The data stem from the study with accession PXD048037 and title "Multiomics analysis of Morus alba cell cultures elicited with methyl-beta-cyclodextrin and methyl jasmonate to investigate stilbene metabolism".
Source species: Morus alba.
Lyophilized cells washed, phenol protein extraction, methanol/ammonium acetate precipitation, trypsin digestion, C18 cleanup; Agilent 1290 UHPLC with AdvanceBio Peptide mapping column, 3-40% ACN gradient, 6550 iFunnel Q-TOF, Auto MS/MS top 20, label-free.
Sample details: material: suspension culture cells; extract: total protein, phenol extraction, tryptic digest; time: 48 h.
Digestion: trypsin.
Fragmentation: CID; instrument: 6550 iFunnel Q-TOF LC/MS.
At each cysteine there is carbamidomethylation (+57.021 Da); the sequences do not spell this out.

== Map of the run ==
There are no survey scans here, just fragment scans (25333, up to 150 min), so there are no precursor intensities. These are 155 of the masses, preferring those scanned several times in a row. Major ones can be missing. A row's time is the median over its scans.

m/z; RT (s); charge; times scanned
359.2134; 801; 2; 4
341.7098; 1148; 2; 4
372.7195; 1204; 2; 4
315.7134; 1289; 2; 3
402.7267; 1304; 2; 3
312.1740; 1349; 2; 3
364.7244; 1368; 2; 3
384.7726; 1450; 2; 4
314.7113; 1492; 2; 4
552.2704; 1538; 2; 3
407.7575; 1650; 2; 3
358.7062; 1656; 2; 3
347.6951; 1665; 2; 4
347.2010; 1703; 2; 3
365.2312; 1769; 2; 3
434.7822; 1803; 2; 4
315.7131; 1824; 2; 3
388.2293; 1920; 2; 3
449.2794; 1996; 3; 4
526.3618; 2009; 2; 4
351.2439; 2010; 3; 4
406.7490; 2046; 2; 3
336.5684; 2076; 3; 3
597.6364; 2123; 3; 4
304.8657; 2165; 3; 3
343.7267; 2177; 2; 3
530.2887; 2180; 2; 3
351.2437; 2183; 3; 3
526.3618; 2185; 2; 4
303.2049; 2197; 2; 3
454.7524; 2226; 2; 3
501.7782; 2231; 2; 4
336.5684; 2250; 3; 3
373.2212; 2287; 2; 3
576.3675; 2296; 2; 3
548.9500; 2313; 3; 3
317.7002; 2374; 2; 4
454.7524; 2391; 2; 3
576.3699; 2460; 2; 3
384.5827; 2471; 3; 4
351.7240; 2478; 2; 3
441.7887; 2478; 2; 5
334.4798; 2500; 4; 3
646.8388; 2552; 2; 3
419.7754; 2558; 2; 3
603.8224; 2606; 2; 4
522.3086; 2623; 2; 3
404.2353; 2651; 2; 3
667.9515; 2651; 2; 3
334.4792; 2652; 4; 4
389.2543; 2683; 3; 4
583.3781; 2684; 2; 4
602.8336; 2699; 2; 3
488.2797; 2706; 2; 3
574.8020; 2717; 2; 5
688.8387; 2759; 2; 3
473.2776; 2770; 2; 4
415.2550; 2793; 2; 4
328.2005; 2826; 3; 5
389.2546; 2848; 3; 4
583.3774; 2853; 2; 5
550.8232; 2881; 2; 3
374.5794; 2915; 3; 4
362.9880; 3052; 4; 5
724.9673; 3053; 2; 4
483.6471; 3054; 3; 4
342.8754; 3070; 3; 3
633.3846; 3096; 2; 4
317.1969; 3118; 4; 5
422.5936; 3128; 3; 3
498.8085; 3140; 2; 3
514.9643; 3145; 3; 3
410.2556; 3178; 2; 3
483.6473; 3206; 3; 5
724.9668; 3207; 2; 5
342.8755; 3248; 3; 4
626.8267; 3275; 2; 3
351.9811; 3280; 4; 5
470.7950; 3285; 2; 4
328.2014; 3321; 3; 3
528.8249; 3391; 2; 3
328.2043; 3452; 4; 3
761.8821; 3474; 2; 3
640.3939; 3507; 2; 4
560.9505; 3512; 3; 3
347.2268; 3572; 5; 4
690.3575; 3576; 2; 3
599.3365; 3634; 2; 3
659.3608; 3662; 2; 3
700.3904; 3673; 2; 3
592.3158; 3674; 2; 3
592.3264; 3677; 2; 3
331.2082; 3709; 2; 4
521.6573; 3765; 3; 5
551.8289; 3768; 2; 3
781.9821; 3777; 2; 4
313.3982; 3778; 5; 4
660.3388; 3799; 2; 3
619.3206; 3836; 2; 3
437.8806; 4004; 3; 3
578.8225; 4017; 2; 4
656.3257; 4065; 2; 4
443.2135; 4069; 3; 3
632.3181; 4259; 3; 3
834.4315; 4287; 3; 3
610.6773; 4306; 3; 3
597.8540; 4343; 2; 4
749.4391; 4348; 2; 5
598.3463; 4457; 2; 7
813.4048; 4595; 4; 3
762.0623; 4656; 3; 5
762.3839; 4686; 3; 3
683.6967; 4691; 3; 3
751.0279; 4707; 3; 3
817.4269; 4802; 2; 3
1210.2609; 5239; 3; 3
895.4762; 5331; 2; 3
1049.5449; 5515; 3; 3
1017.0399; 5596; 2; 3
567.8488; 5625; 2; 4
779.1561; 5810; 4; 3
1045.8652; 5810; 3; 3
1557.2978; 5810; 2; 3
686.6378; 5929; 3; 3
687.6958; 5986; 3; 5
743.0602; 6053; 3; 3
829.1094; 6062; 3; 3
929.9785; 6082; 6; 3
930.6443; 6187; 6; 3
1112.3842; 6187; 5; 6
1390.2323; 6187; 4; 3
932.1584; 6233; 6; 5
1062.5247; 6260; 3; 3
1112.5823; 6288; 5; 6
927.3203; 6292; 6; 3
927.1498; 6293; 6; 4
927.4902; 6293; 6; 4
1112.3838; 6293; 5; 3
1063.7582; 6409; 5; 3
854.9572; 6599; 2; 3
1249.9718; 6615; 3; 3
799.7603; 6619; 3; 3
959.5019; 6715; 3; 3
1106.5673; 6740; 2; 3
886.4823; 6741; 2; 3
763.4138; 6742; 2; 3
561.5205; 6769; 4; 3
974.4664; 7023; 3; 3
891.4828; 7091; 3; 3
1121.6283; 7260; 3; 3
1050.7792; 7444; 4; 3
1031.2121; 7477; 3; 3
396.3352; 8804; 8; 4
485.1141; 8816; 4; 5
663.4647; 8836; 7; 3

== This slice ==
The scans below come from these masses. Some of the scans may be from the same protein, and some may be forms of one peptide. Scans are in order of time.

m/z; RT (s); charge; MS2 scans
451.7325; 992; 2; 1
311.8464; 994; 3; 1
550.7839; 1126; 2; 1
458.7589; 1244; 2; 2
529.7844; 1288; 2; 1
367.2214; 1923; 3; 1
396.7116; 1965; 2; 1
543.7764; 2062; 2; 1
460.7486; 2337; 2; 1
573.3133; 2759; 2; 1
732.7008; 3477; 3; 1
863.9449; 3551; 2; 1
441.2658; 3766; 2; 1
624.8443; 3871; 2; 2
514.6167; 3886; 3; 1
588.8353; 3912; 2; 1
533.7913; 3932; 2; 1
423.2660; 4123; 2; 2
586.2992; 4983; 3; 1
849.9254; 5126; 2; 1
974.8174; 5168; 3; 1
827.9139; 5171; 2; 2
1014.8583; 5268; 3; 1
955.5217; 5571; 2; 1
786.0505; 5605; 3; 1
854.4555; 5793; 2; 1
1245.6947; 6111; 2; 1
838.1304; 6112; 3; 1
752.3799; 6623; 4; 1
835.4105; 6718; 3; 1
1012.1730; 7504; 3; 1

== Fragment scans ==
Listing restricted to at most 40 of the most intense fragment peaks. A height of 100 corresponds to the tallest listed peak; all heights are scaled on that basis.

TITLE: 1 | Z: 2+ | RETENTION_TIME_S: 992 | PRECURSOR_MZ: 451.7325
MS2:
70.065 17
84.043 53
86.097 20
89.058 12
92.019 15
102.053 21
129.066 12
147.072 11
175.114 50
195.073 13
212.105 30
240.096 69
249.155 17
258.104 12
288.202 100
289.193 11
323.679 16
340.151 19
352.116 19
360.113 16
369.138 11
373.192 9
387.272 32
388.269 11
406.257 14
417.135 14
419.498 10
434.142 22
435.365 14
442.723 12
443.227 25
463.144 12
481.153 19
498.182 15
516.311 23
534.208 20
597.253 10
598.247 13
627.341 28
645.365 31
Fragment assignments: 84.04 [immonium E-H2O], 86.10 [immonium L/I], 102.05 [a1], 240.10 [b2-H2O], 258.10 [b2], 288.20 [y2], 369.14 [b3-H2O], 387.27 [y3], 442.72 [parent-H2O++], 443.23 [parent-NH3++], 498.18 [b4-H2O], 516.31 [y4], 597.25 [b5-H2O], 598.25 [b5-NH3], 627.34 [y5-H2O], 645.37 [y5]
Putative IDs: {"EQEEVLR": "98%"}
From: Glycine-rich protein (L484_021067, W9R1K2, Morus notabilis)

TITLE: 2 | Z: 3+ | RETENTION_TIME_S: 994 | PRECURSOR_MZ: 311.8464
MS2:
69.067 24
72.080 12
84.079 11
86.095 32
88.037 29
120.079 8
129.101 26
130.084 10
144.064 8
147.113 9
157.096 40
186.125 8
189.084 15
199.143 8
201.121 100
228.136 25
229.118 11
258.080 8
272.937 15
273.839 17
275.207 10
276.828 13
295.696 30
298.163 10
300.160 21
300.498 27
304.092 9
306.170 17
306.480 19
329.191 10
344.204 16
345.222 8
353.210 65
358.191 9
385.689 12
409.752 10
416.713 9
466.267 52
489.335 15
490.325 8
Fragment assignments: 84.08 [immonium K-NH3], 86.10 [immonium L/I], 129.10 [y1-H2O], 130.08 [y1-NH3], 147.11 [y1], 201.12 [a2], 229.12 [b2], 275.21 [y2], 295.70 [y5++], 306.17 [parent-NH3+++], 344.20 [y6-H2O++], 353.21 [y6++], 409.75 [y7++], 489.34 [y4]
Putative IDs: {"DIDTITKK": "99%"}
From: ATP synthase subunit O (L484_012522, W9QMG5, Morus notabilis)

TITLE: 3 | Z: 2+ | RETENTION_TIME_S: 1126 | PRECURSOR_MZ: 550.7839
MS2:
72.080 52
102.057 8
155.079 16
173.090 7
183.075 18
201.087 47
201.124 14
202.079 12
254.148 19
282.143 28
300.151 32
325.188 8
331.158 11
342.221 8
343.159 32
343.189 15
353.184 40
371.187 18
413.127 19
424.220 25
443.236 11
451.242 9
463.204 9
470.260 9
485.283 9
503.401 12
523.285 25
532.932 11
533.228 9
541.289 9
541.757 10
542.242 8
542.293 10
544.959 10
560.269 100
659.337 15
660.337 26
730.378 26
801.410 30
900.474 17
Fragment assignments: 72.08 [immonium V], 102.06 [a1], 173.09 [a2], 183.08 [b2-H2O], 201.09 [b2], 282.14 [b3-H2O], 300.15 [b3], 331.16 [y3-NH3], 353.18 [b4-H2O], 371.19 [b4], 424.22 [b5-H2O], 523.29 [b6-H2O], 541.29 [b6], 560.27 [y5], 659.34 [y6], 730.38 [y7], 801.41 [y8], 900.47 [y9]
Putative IDs: {"EAVAAVPDNSK": "99%"}
From: Pectinesterase (L484_012896, W9S4J9, Morus notabilis)

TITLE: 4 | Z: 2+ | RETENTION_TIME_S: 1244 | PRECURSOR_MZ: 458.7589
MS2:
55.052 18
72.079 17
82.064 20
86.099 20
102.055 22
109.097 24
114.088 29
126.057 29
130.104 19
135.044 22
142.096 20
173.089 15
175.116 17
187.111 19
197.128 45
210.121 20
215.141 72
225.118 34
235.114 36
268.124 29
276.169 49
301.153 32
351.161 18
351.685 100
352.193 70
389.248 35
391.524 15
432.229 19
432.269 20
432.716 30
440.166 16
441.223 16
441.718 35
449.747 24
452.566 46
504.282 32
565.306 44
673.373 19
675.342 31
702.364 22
Fragment assignments: 72.08 [immonium V], 86.10 [immonium L/I], 175.12 [y1], 197.13 [b2-H2O], 215.14 [b2], 351.69 [y6++], 352.19 [b3], 449.75 [parent-H2O++], 565.31 [y5], 702.36 [y6]
Putative IDs: {"TLHGSFVR": "65%", "anything else": "35%"}
From: Naringenin,2-oxoglutarate 3-dioxygenase (F3H, A0A1D8KVT4, Morus alba), if the peptide is right

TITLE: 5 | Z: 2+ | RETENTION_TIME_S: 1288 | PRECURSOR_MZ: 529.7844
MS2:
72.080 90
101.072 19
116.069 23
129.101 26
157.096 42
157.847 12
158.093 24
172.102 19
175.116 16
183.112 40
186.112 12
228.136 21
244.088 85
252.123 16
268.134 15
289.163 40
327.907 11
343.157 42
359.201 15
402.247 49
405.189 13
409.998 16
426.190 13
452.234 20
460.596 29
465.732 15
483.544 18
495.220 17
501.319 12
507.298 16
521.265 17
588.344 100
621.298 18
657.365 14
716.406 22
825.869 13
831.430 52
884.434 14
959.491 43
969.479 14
Fragment assignments: 72.08 [immonium V], 101.07 [immonium Q], 129.10 [a2], 157.10 [b2], 158.09 [y1-NH3], 175.12 [y1], 228.14 [b3], 289.16 [y2], 343.16 [b4], 402.25 [y3], 501.32 [y4], 521.27 [parent-NH3++], 588.34 [y5], 716.41 [y6], 831.43 [y7], 884.43 [b9], 959.49 [y9]
Putative IDs: {"VGADQSVINR": "99%"}
From: Pectinesterase (L484_012896, W9S4J9, Morus notabilis)

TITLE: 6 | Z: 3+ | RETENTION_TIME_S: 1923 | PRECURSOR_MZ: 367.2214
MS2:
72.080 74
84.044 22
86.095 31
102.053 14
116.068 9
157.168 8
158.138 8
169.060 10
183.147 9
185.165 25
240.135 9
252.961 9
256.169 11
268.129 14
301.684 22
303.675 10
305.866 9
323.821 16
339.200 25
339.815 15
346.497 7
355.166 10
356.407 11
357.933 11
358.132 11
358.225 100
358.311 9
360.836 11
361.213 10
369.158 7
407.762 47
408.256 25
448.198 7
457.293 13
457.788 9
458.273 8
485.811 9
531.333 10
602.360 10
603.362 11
Fragment assignments: 72.08 [immonium V], 84.04 [immonium E-H2O], 86.10 [immonium L/I], 102.05 [a1], 169.06 [b2-H2O], 268.13 [b3-H2O], 301.68 [y5++], 358.23 [y6++], 361.21 [parent-H2O+++], 407.76 [y7++], 457.29 [y8++], 485.81 [y9++], 531.33 [y4], 602.36 [y5]
Putative IDs: {"EGVVLAVEKR": "99%"}
From: Proteasome subunit alpha type (L484_024735, W9RD00, Morus notabilis)

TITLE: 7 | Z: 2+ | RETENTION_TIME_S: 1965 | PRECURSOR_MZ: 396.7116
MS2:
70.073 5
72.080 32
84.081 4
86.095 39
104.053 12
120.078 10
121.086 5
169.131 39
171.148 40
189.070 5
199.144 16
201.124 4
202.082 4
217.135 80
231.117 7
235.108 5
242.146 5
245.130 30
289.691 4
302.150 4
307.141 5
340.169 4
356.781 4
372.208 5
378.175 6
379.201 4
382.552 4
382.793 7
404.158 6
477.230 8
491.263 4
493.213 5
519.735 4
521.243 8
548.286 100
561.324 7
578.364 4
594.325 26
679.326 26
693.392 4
Fragment assignments: 84.08 [immonium K-NH3], 86.10 [immonium L/I], 104.05 [immonium M], 189.07 [internal-MG], 217.14 [a2], 242.15 [internal-GLA], 245.13 [b2], 302.15 [b3], 307.14 [y2], 340.17 [y6++], 378.18 [y3], 491.26 [y4], 548.29 [y5], 679.33 [y6]
Putative IDs: {"LMGLACK": "95%"}
From: Naringenin,2-oxoglutarate 3-dioxygenase (F3H, A0A1D8KVT4, Morus alba)

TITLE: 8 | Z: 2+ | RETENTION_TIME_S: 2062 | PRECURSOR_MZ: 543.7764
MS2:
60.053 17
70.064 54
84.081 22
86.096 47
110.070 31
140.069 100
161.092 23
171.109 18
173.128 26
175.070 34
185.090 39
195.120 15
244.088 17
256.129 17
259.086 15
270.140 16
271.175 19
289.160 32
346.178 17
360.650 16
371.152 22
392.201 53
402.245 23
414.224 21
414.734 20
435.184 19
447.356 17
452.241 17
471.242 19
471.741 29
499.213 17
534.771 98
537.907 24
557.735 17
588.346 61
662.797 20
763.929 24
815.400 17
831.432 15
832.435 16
Against scan 5, the neutral mass is about 27.98 Da heavier. Shared peaks include that scan's y2, y3, y5 and y7.
Fragment assignments: 86.10 [immonium L/I], 185.09 [b2], 256.13 [b3], 289.16 [y2], 371.15 [b4], 402.25 [y3], 471.24 [y9-H2O++], 471.74 [y9-NH3++], 499.21 [b5], 534.77 [parent-H2O++], 588.35 [y5], 831.43 [y7]
Putative IDs: {"(fo)-VGADQSVINR": "90%"}
From: Pectinesterase (L484_012896, W9S4J9, Morus notabilis)

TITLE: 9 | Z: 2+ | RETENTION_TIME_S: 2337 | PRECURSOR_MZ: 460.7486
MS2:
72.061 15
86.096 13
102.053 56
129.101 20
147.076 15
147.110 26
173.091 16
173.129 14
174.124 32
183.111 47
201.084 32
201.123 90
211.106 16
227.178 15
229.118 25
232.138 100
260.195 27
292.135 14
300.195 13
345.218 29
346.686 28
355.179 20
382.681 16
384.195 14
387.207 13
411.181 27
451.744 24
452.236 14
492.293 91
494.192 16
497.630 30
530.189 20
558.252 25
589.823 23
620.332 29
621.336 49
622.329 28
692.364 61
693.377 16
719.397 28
Fragment assignments: 86.10 [immonium L/I], 102.05 [a1], 173.09 [internal-AE-CO], 201.08 [internal-AE], 201.12 [a2], 211.11 [b2-H2O], 229.12 [b2], 232.14 [y2], 345.22 [y3], 346.69 [y6++], 411.18 [b4-H2O], 451.74 [parent-H2O++], 452.24 [parent-NH3++], 492.29 [y4], 558.25 [b5-H2O], 621.34 [y5], 692.36 [y6]
Putative IDs: {"EVAEFIGR": "99%"}
From: Glutamate--glyoxylate aminotransferase 2 (L484_027698, W9RCI8, Morus notabilis)

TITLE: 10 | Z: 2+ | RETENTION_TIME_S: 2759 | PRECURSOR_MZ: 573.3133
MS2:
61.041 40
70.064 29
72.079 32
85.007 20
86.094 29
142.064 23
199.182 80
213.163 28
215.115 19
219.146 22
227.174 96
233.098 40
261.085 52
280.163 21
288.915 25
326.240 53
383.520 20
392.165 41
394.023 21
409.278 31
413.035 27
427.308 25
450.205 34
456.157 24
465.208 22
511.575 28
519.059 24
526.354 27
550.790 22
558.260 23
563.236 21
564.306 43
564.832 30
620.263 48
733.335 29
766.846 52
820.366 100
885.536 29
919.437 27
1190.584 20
Fragment assignments: 72.08 [immonium V], 86.09 [immonium L/I], 199.18 [a2], 227.17 [b2], 326.24 [b3], 392.17 [y3], 526.35 [b5], 563.24 [y5], 564.31 [parent-H2O++], 620.26 [y6], 733.34 [y7], 820.37 [y8], 919.44 [y9]
Putative IDs: {"LLVSLGNGGCR": "90%"}
From: SEC12-like protein 2 (L484_022925, W9QTE8, Morus notabilis)

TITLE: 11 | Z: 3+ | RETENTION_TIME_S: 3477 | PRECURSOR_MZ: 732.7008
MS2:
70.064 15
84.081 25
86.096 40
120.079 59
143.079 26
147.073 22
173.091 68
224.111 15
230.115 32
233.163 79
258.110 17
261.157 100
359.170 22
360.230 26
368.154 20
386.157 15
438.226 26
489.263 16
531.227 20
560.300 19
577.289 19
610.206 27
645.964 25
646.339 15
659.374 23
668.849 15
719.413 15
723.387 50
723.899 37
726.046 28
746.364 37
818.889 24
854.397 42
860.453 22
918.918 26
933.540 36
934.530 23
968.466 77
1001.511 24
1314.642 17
Fragment assignments: 70.06 [immonium P], 84.08 [immonium K-NH3], 86.10 [immonium L/I], 120.08 [immonium F], 143.08 [internal-AA], 233.16 [a2], 261.16 [b2], 360.23 [b3], 489.26 [b4], 560.30 [b5], 818.89 [y15++], 854.40 [y16++], 918.92 [y17++], 968.47 [y18++], 1001.51 [y9], 1314.64 [y12]
Putative IDs: {"FIVEAANHPTDPEADEILSK": "90%"}
From: Glutamate dehydrogenase (L484_017087, W9S9M7, Morus notabilis)

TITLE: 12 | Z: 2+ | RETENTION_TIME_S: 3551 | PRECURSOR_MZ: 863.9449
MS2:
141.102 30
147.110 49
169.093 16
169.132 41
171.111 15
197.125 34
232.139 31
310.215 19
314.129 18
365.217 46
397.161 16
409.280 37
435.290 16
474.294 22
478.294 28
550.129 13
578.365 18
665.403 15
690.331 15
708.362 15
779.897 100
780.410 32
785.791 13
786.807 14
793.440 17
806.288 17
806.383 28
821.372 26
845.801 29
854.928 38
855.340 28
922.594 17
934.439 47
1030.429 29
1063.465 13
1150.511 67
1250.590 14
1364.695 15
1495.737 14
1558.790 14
Fragment assignments: 141.10 [a2], 171.11 [internal-IG], 232.14 [y2], 365.22 [b4], 409.28 [internal-PVLV], 478.29 [b5], 779.90 [y15++], 793.44 [b8], 806.38 [y7], 854.93 [parent-H2O++], 934.44 [y9], 1063.47 [y10], 1150.51 [y11], 1250.59 [b13-NH3], 1495.74 [b15], 1558.79 [y15]
Putative IDs: {"PAPVLVSEGANTMDIGR": "99%"}
From: 2-hydroxyacyl-CoA lyase (L484_027106, W9S901, Morus notabilis)

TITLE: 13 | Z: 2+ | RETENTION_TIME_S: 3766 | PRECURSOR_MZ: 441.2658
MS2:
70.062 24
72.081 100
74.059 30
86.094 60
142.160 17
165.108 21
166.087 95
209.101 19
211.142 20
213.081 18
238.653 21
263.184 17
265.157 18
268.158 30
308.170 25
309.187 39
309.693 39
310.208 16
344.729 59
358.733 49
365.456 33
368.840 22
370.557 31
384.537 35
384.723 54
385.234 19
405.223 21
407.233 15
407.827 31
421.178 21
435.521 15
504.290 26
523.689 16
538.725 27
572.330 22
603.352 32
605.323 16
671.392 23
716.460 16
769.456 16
Fragment assignments: 70.06 [immonium P], 72.08 [immonium V], 86.09 [immonium L/I], 166.09 [y1], 211.14 [b2], 265.16 [y2], 309.19 [b6++], 310.21 [b3], 358.73 [b7++], 384.72 [y7++], 572.33 [y5], 671.39 [y6], 716.46 [b7]
Putative IDs: {"LPVAHVVF": "90%"}
From: Macro domain-containing protein (L484_003426, W9S9J7, Morus notabilis)

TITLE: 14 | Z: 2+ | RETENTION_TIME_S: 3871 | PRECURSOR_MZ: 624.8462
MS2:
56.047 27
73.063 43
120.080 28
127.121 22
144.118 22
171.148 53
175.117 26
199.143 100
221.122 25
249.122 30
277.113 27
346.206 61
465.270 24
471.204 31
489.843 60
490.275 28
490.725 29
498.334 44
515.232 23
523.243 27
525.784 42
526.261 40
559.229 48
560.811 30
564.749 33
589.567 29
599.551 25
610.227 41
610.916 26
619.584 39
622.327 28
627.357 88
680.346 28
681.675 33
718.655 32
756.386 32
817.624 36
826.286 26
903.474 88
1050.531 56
Fragment assignments: 120.08 [immonium F], 171.15 [a2], 175.12 [y1], 199.14 [b2], 346.21 [b3], 622.33 [b5], 627.36 [y5], 756.39 [y6], 903.47 [y7], 1050.53 [y8]
Putative IDs: {"VVFFEPQNLR": "90%"}
From: Putative carboxylesterase 13 (L484_027554, W9RY82, Morus notabilis)

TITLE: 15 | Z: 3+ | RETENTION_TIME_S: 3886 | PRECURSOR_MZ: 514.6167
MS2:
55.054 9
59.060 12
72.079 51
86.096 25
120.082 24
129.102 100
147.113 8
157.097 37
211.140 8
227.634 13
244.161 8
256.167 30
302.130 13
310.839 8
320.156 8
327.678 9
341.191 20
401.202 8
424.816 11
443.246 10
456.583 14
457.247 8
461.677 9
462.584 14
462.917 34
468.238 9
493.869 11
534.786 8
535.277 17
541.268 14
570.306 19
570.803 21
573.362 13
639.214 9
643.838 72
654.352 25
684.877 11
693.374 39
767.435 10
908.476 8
Fragment assignments: 72.08 [immonium V], 86.10 [immonium L/I], 120.08 [immonium F], 129.10 [a2], 147.11 [y1], 157.10 [b2], 256.17 [b3], 327.68 [y6++], 341.19 [y3], 462.58 [y13+++], 534.79 [y10++], 541.27 [y5], 570.31 [y11++], 570.80 [y11++ 13C], 643.84 [y12++], 654.35 [y6], 693.37 [y13++], 767.44 [y7]
Putative IDs: {"GVVFASE(me)ALLAEHGK": "85%", "anything else": "15%"}
From: Glutamate dehydrogenase (L484_017087, W9S9M7, Morus notabilis)

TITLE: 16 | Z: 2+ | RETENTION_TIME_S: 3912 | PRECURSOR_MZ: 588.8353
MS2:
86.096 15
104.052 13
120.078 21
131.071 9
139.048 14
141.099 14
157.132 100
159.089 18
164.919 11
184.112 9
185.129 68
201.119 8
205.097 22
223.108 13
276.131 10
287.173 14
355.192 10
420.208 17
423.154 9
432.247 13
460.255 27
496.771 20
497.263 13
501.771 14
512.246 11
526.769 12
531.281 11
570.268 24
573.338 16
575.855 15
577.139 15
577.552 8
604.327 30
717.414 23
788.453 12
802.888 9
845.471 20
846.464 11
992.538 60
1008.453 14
Fragment assignments: 86.10 [immonium L/I], 120.08 [immonium F], 157.13 [a2], 185.13 [b2], 205.10 [internal-FG], 287.17 [y3-H2O], 420.21 [y4], 460.26 [b5], 496.77 [y10++], 573.34 [b6], 604.33 [y6], 717.41 [y7], 788.45 [y8], 845.47 [y9], 992.54 [y10]
Putative IDs: {"AIFGAIALDTGK": "99%"}
From: Ribonuclease 3 (L484_002122, W9S4W8, Morus notabilis)

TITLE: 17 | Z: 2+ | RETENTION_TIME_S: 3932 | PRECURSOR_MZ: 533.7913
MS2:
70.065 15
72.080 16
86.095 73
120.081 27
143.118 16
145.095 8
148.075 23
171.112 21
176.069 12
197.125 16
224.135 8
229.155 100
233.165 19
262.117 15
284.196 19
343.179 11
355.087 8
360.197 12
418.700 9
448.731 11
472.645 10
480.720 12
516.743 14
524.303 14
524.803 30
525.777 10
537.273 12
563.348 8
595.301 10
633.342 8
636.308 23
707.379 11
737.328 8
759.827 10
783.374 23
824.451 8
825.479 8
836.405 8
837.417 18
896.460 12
Fragment assignments: 86.10 [immonium L/I], 120.08 [immonium F], 143.12 [a2], 171.11 [b2], 284.20 [b3], 360.20 [y3], 448.73 [y7++], 636.31 [y5], 707.38 [b6], 783.37 [y6], 896.46 [y7]
Putative IDs: {"GILFFEGQR": "98%"}
From: Endoglucanase (L484_006703, W9SB89, Morus notabilis)

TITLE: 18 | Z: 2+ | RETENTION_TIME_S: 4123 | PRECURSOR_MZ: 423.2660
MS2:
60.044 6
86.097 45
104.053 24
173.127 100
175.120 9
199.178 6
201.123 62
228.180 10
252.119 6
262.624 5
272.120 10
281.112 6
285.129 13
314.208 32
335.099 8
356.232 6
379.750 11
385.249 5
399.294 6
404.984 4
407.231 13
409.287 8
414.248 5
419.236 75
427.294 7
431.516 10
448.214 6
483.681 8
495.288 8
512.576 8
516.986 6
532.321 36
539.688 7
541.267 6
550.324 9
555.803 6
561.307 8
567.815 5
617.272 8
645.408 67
Fragment assignments: 60.04 [a1], 86.10 [immonium L/I], 173.13 [a2], 175.12 [y1], 201.12 [b2], 314.21 [b3], 379.75 [y6++], 399.29 [a4], 409.29 [b4-H2O], 419.24 [y3], 427.29 [b4], 532.32 [y4], 645.41 [y5]
Putative IDs: {"SLLIPFR": "95%"}
From: Glutamate dehydrogenase (L484_017087, W9S9M7, Morus notabilis)

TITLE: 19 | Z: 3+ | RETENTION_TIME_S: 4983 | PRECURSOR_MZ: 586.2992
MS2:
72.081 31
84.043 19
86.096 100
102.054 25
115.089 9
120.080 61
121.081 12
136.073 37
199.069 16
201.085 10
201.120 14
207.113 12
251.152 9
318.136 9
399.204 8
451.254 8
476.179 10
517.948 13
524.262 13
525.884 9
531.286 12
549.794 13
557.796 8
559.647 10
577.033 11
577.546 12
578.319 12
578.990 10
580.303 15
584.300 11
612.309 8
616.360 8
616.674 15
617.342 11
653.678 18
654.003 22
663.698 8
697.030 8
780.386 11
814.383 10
Fragment assignments: 72.08 [immonium V], 86.10 [immonium L/I], 102.05 [immonium E], 136.07 [immonium Y], 201.12 [b2], 580.30 [y4], 780.39 [y6]
Putative IDs: {"ISIGSDAVYAAEEYLR": "60%", "anything else": "40%"}
From: Imidazole glycerol phosphate synthase hisHF (L484_008077, W9R2X5, Morus notabilis), if the peptide is right

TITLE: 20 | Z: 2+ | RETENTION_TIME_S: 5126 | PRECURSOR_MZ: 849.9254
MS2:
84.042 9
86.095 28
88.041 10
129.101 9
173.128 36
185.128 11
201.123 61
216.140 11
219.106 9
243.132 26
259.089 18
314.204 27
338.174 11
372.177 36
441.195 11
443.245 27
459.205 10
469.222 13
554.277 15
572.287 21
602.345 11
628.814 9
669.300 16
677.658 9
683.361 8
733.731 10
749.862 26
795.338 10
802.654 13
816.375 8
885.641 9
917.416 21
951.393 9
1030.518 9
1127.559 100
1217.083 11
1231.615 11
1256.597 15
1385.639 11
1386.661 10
Fragment assignments: 86.10 [immonium L/I], 173.13 [a2], 201.12 [b2], 243.13 [internal-LE], 259.09 [internal-EE], 314.20 [b3], 372.18 [internal-LEE], 443.25 [b4], 459.21 [y7++], 469.22 [y3], 554.28 [b5-H2O], 572.29 [b5], 628.81 [y10++], 669.30 [y5], 749.86 [y12++], 816.38 [y6], 917.42 [y7], 1030.52 [y8], 1127.56 [y9], 1256.60 [y10], 1385.64 [y11]
Putative IDs: {"SILEEPITFAEMYR": "99%"}
From: Naringenin,2-oxoglutarate 3-dioxygenase (F3H, A0A1D8KVT4, Morus alba)

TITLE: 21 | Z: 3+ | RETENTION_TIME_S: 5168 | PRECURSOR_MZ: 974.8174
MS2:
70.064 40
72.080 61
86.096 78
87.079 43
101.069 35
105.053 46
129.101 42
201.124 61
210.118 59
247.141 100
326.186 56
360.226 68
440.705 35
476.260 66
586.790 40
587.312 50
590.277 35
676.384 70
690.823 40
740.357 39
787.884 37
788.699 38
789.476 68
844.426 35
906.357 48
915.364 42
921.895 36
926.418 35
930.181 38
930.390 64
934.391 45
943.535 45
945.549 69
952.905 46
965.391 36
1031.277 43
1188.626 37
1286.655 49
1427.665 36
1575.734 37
Fragment assignments: 70.06 [immonium P], 72.08 [immonium V], 86.10 [immonium L/I], 101.07 [immonium Q], 129.10 [y1-H2O], 247.14 [b2], 360.23 [b3], 476.26 [y4], 676.38 [y6], 740.36 [y13++], 789.48 [y7], 945.55 [y9], 1188.63 [y11]
Putative IDs: {"FVLPENANTDAISAMCQDGVLTVTVEK": "90%"}
From: SHSP domain-containing protein (L484_003777, W9QZZ7, Morus notabilis)

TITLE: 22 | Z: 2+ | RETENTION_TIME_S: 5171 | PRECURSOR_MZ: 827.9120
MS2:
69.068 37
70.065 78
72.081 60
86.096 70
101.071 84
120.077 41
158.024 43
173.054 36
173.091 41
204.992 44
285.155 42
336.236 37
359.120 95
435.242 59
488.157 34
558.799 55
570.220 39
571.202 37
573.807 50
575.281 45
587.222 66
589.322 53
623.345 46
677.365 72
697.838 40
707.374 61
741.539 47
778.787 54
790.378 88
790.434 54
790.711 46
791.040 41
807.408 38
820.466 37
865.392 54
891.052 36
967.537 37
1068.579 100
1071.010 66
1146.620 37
Fragment assignments: 72.08 [immonium V], 86.10 [immonium L/I], 120.08 [immonium F], 173.05 [b2], 359.12 [b4], 488.16 [b5], 587.22 [b6], 697.84 [y12-NH3++], 707.37 [y6], 820.47 [y7], 967.54 [y8], 1068.58 [y9]
Putative IDs: {"DGADEVTFLNITGFR": "99%"}
From: Imidazole glycerol phosphate synthase hisHF (L484_008077, W9R2X5, Morus notabilis)

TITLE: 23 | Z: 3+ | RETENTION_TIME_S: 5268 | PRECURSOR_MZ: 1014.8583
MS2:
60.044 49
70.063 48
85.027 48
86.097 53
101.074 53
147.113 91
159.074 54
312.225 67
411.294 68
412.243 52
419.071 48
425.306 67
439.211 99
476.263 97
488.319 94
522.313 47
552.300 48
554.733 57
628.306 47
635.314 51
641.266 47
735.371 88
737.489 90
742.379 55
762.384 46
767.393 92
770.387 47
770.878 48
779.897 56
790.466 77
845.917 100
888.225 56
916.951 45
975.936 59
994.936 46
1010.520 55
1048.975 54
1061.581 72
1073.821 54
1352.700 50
Fragment assignments: 60.04 [immonium S], 86.10 [immonium L/I], 147.11 [y1], 312.23 [b3], 425.31 [b4], 439.21 [y3], 552.30 [y4], 628.31 [y10-H2O++], 737.49 [b7], 767.39 [y6]
Putative IDs: {"VVLIVNVASQCGLTNSNYTELSQLYEK": "90%"}
From: Glutathione peroxidase (L484_024293, W9QH65, Morus notabilis)

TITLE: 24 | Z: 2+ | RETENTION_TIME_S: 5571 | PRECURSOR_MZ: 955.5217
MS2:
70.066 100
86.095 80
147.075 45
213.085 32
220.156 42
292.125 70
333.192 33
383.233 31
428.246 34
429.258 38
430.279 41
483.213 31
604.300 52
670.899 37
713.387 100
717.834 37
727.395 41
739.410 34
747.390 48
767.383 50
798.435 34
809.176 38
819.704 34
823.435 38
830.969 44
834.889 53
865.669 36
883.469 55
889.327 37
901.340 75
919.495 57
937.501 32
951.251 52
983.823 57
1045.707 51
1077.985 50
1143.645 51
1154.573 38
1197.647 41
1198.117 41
Fragment assignments: 70.07 [immonium P], 86.10 [immonium L/I], 430.28 [y4], 713.39 [y7], 767.38 [b7], 919.50 [b9-H2O], 937.50 [b9], 1143.65 [y11], 1197.65 [b11]
Putative IDs: {"LLDDPNVGLLFPADAIAR": "50%", "anything else": "50%"}
From: Glutamate--glyoxylate aminotransferase 2 (L484_027698, W9RCI8, Morus notabilis), if the peptide is right

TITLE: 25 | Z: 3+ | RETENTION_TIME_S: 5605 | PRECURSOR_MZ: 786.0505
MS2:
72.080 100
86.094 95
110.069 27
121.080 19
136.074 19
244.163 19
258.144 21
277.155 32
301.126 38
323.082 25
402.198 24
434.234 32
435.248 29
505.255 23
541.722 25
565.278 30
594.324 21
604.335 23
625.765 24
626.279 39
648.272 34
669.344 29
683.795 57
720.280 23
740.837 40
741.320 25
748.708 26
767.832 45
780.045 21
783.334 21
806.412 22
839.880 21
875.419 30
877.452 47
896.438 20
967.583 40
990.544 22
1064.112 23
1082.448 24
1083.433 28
Fragment assignments: 72.08 [immonium V], 86.09 [immonium L/I], 110.07 [immonium H], 136.07 [immonium Y], 301.13 [b2], 434.23 [y3], 541.72 [b9++], 565.28 [y4], 626.28 [b5], 648.27 [b11++], 683.80 [b12++], 741.32 [b6], 780.05 [parent-H2O+++], 806.41 [y6], 839.88 [b15++], 877.45 [y7], 896.44 [b16++], 990.54 [y8], 1082.45 [b9]
Putative IDs: {"YHPEVDPDEVNALAQLMTWK": "99%"}
From: Glutamate dehydrogenase (L484_017087, W9S9M7, Morus notabilis)

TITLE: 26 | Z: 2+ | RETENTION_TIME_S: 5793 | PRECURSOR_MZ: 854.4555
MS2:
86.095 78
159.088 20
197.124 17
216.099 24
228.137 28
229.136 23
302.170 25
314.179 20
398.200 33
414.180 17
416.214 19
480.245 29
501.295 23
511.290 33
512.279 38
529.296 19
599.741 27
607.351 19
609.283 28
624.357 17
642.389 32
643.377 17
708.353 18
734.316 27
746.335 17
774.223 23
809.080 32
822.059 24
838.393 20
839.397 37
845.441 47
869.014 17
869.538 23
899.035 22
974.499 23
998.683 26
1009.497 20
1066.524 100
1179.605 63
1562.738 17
Fragment assignments: 511.29 [b5-H2O], 512.28 [b5-NH3], 529.30 [b5], 708.35 [b14-NH3++], 839.40 [y7], 845.44 [parent-H2O++], 1009.50 [y9], 1179.61 [y11]
Putative IDs: {"TVKEAVAAVPDNSKTR + a sodium ion in place of a proton (+21.982 Da) (site open)": "30%", "anything else": "70%"}
From: Pectinesterase (L484_012896, W9S4J9, Morus notabilis), if the peptide is right

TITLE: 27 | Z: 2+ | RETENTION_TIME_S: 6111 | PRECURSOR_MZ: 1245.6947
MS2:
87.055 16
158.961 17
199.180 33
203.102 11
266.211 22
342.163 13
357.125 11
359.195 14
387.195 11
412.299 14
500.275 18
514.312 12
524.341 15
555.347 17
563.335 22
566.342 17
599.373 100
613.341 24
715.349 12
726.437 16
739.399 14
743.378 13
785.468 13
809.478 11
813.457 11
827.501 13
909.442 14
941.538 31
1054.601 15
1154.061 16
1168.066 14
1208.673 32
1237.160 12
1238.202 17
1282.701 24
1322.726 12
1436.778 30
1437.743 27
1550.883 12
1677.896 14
Fragment assignments: 87.06 [immonium N], 199.18 [a2], 599.37 [y5], 726.44 [b7], 785.47 [a8], 809.48 [y7-H2O], 813.46 [b8], 827.50 [y7], 941.54 [b10], 1054.60 [b11], 1208.67 [y11], 1237.16 [parent-NH3++], 1282.70 [b13], 1322.73 [y12], 1436.78 [y13], 1677.90 [y16]
Putative IDs: {"IIAISDISGAINNPNGIDIPELLK": "90%"}
From: Glutamate dehydrogenase (L484_017087, W9S9M7, Morus notabilis)

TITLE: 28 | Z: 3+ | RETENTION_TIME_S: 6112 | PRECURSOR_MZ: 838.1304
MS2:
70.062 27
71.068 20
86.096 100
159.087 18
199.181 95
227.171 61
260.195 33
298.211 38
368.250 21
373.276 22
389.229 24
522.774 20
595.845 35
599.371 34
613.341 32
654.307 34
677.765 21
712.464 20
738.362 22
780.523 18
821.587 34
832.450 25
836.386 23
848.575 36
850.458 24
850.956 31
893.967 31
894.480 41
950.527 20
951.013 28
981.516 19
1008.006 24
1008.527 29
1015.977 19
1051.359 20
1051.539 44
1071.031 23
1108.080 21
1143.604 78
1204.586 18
Fragment assignments: 86.10 [immonium L/I], 199.18 [a2], 227.17 [b2], 260.20 [y2], 298.21 [b3], 373.28 [y3], 599.37 [y5], 712.46 [y6], 832.45 [parent-NH3+++], 850.46 [y16++], 850.96 [y16++ 13C], 893.97 [y17++], 950.53 [y18++], 1008.01 [y19++], 1051.54 [y20++], 1108.08 [y21++], 1143.60 [y22++]
Putative IDs: {"IIAISDISGAINNPNGIDIPELLK with a sodium ion in place of a proton (+21.982 Da); the site is not settled": "40%", "anything else": "60%"}
From: Glutamate dehydrogenase (L484_017087, W9S9M7, Morus notabilis), if the peptide is right

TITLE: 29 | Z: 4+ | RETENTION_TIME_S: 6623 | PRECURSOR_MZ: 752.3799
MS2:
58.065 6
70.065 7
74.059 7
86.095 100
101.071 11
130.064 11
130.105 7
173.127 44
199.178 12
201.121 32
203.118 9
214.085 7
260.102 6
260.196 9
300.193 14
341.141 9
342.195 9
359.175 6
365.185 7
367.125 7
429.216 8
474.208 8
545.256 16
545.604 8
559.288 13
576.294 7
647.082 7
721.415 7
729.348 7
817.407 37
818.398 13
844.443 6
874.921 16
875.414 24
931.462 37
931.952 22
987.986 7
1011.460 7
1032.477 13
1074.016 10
Fragment assignments: 70.07 [immonium P], 74.06 [immonium T], 86.10 [immonium L/I], 101.07 [immonium Q], 173.13 [a2], 201.12 [b2], 260.20 [y2], 300.19 [b3], 359.18 [internal-VMQ], 559.29 [b5], 576.29 [y9++], 721.42 [y6], 729.35 [b7-H2O], 817.41 [y14++], 874.92 [y15++], 931.46 [y16++], 987.99 [y17++], 1074.02 [y19++]
Putative IDs: {"TVVMQSTIGDLIDPAGWAEWDKDFALK": "90%"}
From: Pectinesterase (L484_012896, W9S4J9, Morus notabilis)

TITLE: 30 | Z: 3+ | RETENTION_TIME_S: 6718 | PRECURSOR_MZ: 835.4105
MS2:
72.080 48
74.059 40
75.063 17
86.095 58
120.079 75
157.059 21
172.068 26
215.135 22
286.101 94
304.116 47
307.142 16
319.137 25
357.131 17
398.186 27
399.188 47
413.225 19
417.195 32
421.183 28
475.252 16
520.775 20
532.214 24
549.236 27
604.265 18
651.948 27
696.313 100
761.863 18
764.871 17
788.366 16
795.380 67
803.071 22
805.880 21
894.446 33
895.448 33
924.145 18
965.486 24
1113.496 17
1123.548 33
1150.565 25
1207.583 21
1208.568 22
Fragment assignments: no assignments
Putative IDs: no reliable match

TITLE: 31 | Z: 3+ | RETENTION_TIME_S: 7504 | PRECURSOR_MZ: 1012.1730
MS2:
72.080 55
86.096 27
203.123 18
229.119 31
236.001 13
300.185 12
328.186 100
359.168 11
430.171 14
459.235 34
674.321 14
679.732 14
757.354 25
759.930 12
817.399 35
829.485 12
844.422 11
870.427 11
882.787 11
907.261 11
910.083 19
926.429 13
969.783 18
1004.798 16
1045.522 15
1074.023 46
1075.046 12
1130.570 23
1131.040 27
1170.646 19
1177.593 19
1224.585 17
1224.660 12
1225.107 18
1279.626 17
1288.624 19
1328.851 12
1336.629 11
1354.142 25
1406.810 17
Fragment assignments: 72.08 [immonium V], 86.10 [immonium L/I], 229.12 [b2], 328.19 [b3], 459.24 [b4], 674.32 [b6], 757.35 [b7-H2O], 817.40 [y14++], 870.43 [b8-H2O], 1045.52 [y18++], 1074.02 [y19++], 1130.57 [y20++], 1224.59 [y22++], 1279.63 [y23-H2O++], 1288.62 [y23++], 1354.14 [y24++]
Putative IDs: {"(fo)-TVVMQSTIGDLIDPAGWAEWDKDFALK": "35%", "anything else": "65%"}
From: Pectinesterase (L484_012896, W9S4J9, Morus notabilis), if the peptide is right

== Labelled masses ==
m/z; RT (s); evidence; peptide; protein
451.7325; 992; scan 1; EQEEVLR; Glycine-rich protein (W9R1K2)
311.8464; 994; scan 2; DIDTITKK; ATP synthase subunit O (W9QMG5)
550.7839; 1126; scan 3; EAVAAVPDNSK; Pectinesterase (W9S4J9)
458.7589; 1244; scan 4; TLHGSFVR (uncertain); F3H, if the peptide is right
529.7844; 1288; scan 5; VGADQSVINR; Pectinesterase (W9S4J9)
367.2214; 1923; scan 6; EGVVLAVEKR; Proteasome subunit alpha type (W9RD00)
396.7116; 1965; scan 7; LMGLACK; F3H
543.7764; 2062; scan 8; (fo)-VGADQSVINR; Pectinesterase (W9S4J9)
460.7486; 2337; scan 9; EVAEFIGR; Glutamate--glyoxylate aminotransferase 2 (W9RCI8)
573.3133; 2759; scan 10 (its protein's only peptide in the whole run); LLVSLGNGGCR; SEC12-like protein 2 (W9QTE8) (rests on one peptide)
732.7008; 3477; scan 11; FIVEAANHPTDPEADEILSK; Glutamate dehydrogenase (W9S9M7)
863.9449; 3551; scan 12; PAPVLVSEGANTMDIGR; 2-hydroxyacyl-CoA lyase (W9S901)
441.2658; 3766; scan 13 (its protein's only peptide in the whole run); LPVAHVVF; Macro domain-containing protein (W9S9J7) (rests on one peptide)
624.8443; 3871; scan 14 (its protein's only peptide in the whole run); VVFFEPQNLR; Putative carboxylesterase 13 (W9RY82) (rests on one peptide)
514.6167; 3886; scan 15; GVVFASE(me)ALLAEHGK; Glutamate dehydrogenase (W9S9M7)
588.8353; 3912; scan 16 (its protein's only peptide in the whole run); AIFGAIALDTGK; Ribonuclease 3 (W9S4W8) (rests on one peptide)
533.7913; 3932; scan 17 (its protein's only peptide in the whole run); GILFFEGQR; Endoglucanase (W9SB89) (rests on one peptide)
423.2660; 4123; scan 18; SLLIPFR; Glutamate dehydrogenase (W9S9M7)
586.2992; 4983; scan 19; ISIGSDAVYAAEEYLR (uncertain); Imidazole glycerol phosphate synthase hisHF (W9R2X5), if the peptide is right
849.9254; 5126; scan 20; SILEEPITFAEMYR; F3H
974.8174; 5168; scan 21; FVLPENANTDAISAMCQDGVLTVTVEK; SHSP domain-containing protein (W9QZZ7)
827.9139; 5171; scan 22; DGADEVTFLNITGFR; Imidazole glycerol phosphate synthase hisHF (W9R2X5)
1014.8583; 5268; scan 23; VVLIVNVASQCGLTNSNYTELSQLYEK; Glutathione peroxidase (W9QH65)
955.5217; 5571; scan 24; LLDDPNVGLLFPADAIAR (only a guess); Glutamate--glyoxylate aminotransferase 2 (W9RCI8), if the peptide is right
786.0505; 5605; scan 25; YHPEVDPDEVNALAQLMTWK; Glutamate dehydrogenase (W9S9M7)
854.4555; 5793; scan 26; TVKEAVAAVPDNSKTR + a sodium ion in place of a proton (+21.982 Da) (site open) (only a guess); Pectinesterase (W9S4J9), if the peptide is right
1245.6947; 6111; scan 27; IIAISDISGAINNPNGIDIPELLK; Glutamate dehydrogenase (W9S9M7)
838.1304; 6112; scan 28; IIAISDISGAINNPNGIDIPELLK plus a sodium ion in place of a proton (+21.982 Da), site not determined (only a guess); Glutamate dehydrogenase (W9S9M7), if the peptide is right
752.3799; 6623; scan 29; TVVMQSTIGDLIDPAGWAEWDKDFALK; Pectinesterase (W9S4J9)
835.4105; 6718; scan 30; unknown; -
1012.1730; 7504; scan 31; (fo)-TVVMQSTIGDLIDPAGWAEWDKDFALK (only a guess); Pectinesterase (W9S4J9), if the peptide is right

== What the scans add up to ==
- Scans 3, 5, 8 and 29: 3 peptides of Pectinesterase (L484_012896, W9S4J9, Morus notabilis). These scans cover residues 257-267, 352-361 and 466-492 of its 552 residues. Scans 26 and 31 may belong here too.
- Scans 7 and 20: 2 peptides of Naringenin,2-oxoglutarate 3-dioxygenase (F3H, A0A1D8KVT4, Morus alba). These scans cover residues 164-170 and 311-324 of its 365 residues. Scan 4 may belong here too.
- Scans 11, 15, 18, 25 and 27: 5 peptides of Glutamate dehydrogenase (L484_017087, W9S9M7, Morus notabilis). These scans cover residues 27-33, 71-90, 188-202, 232-255 and 306-325 of its 411 residues. Scan 28 may belong here too.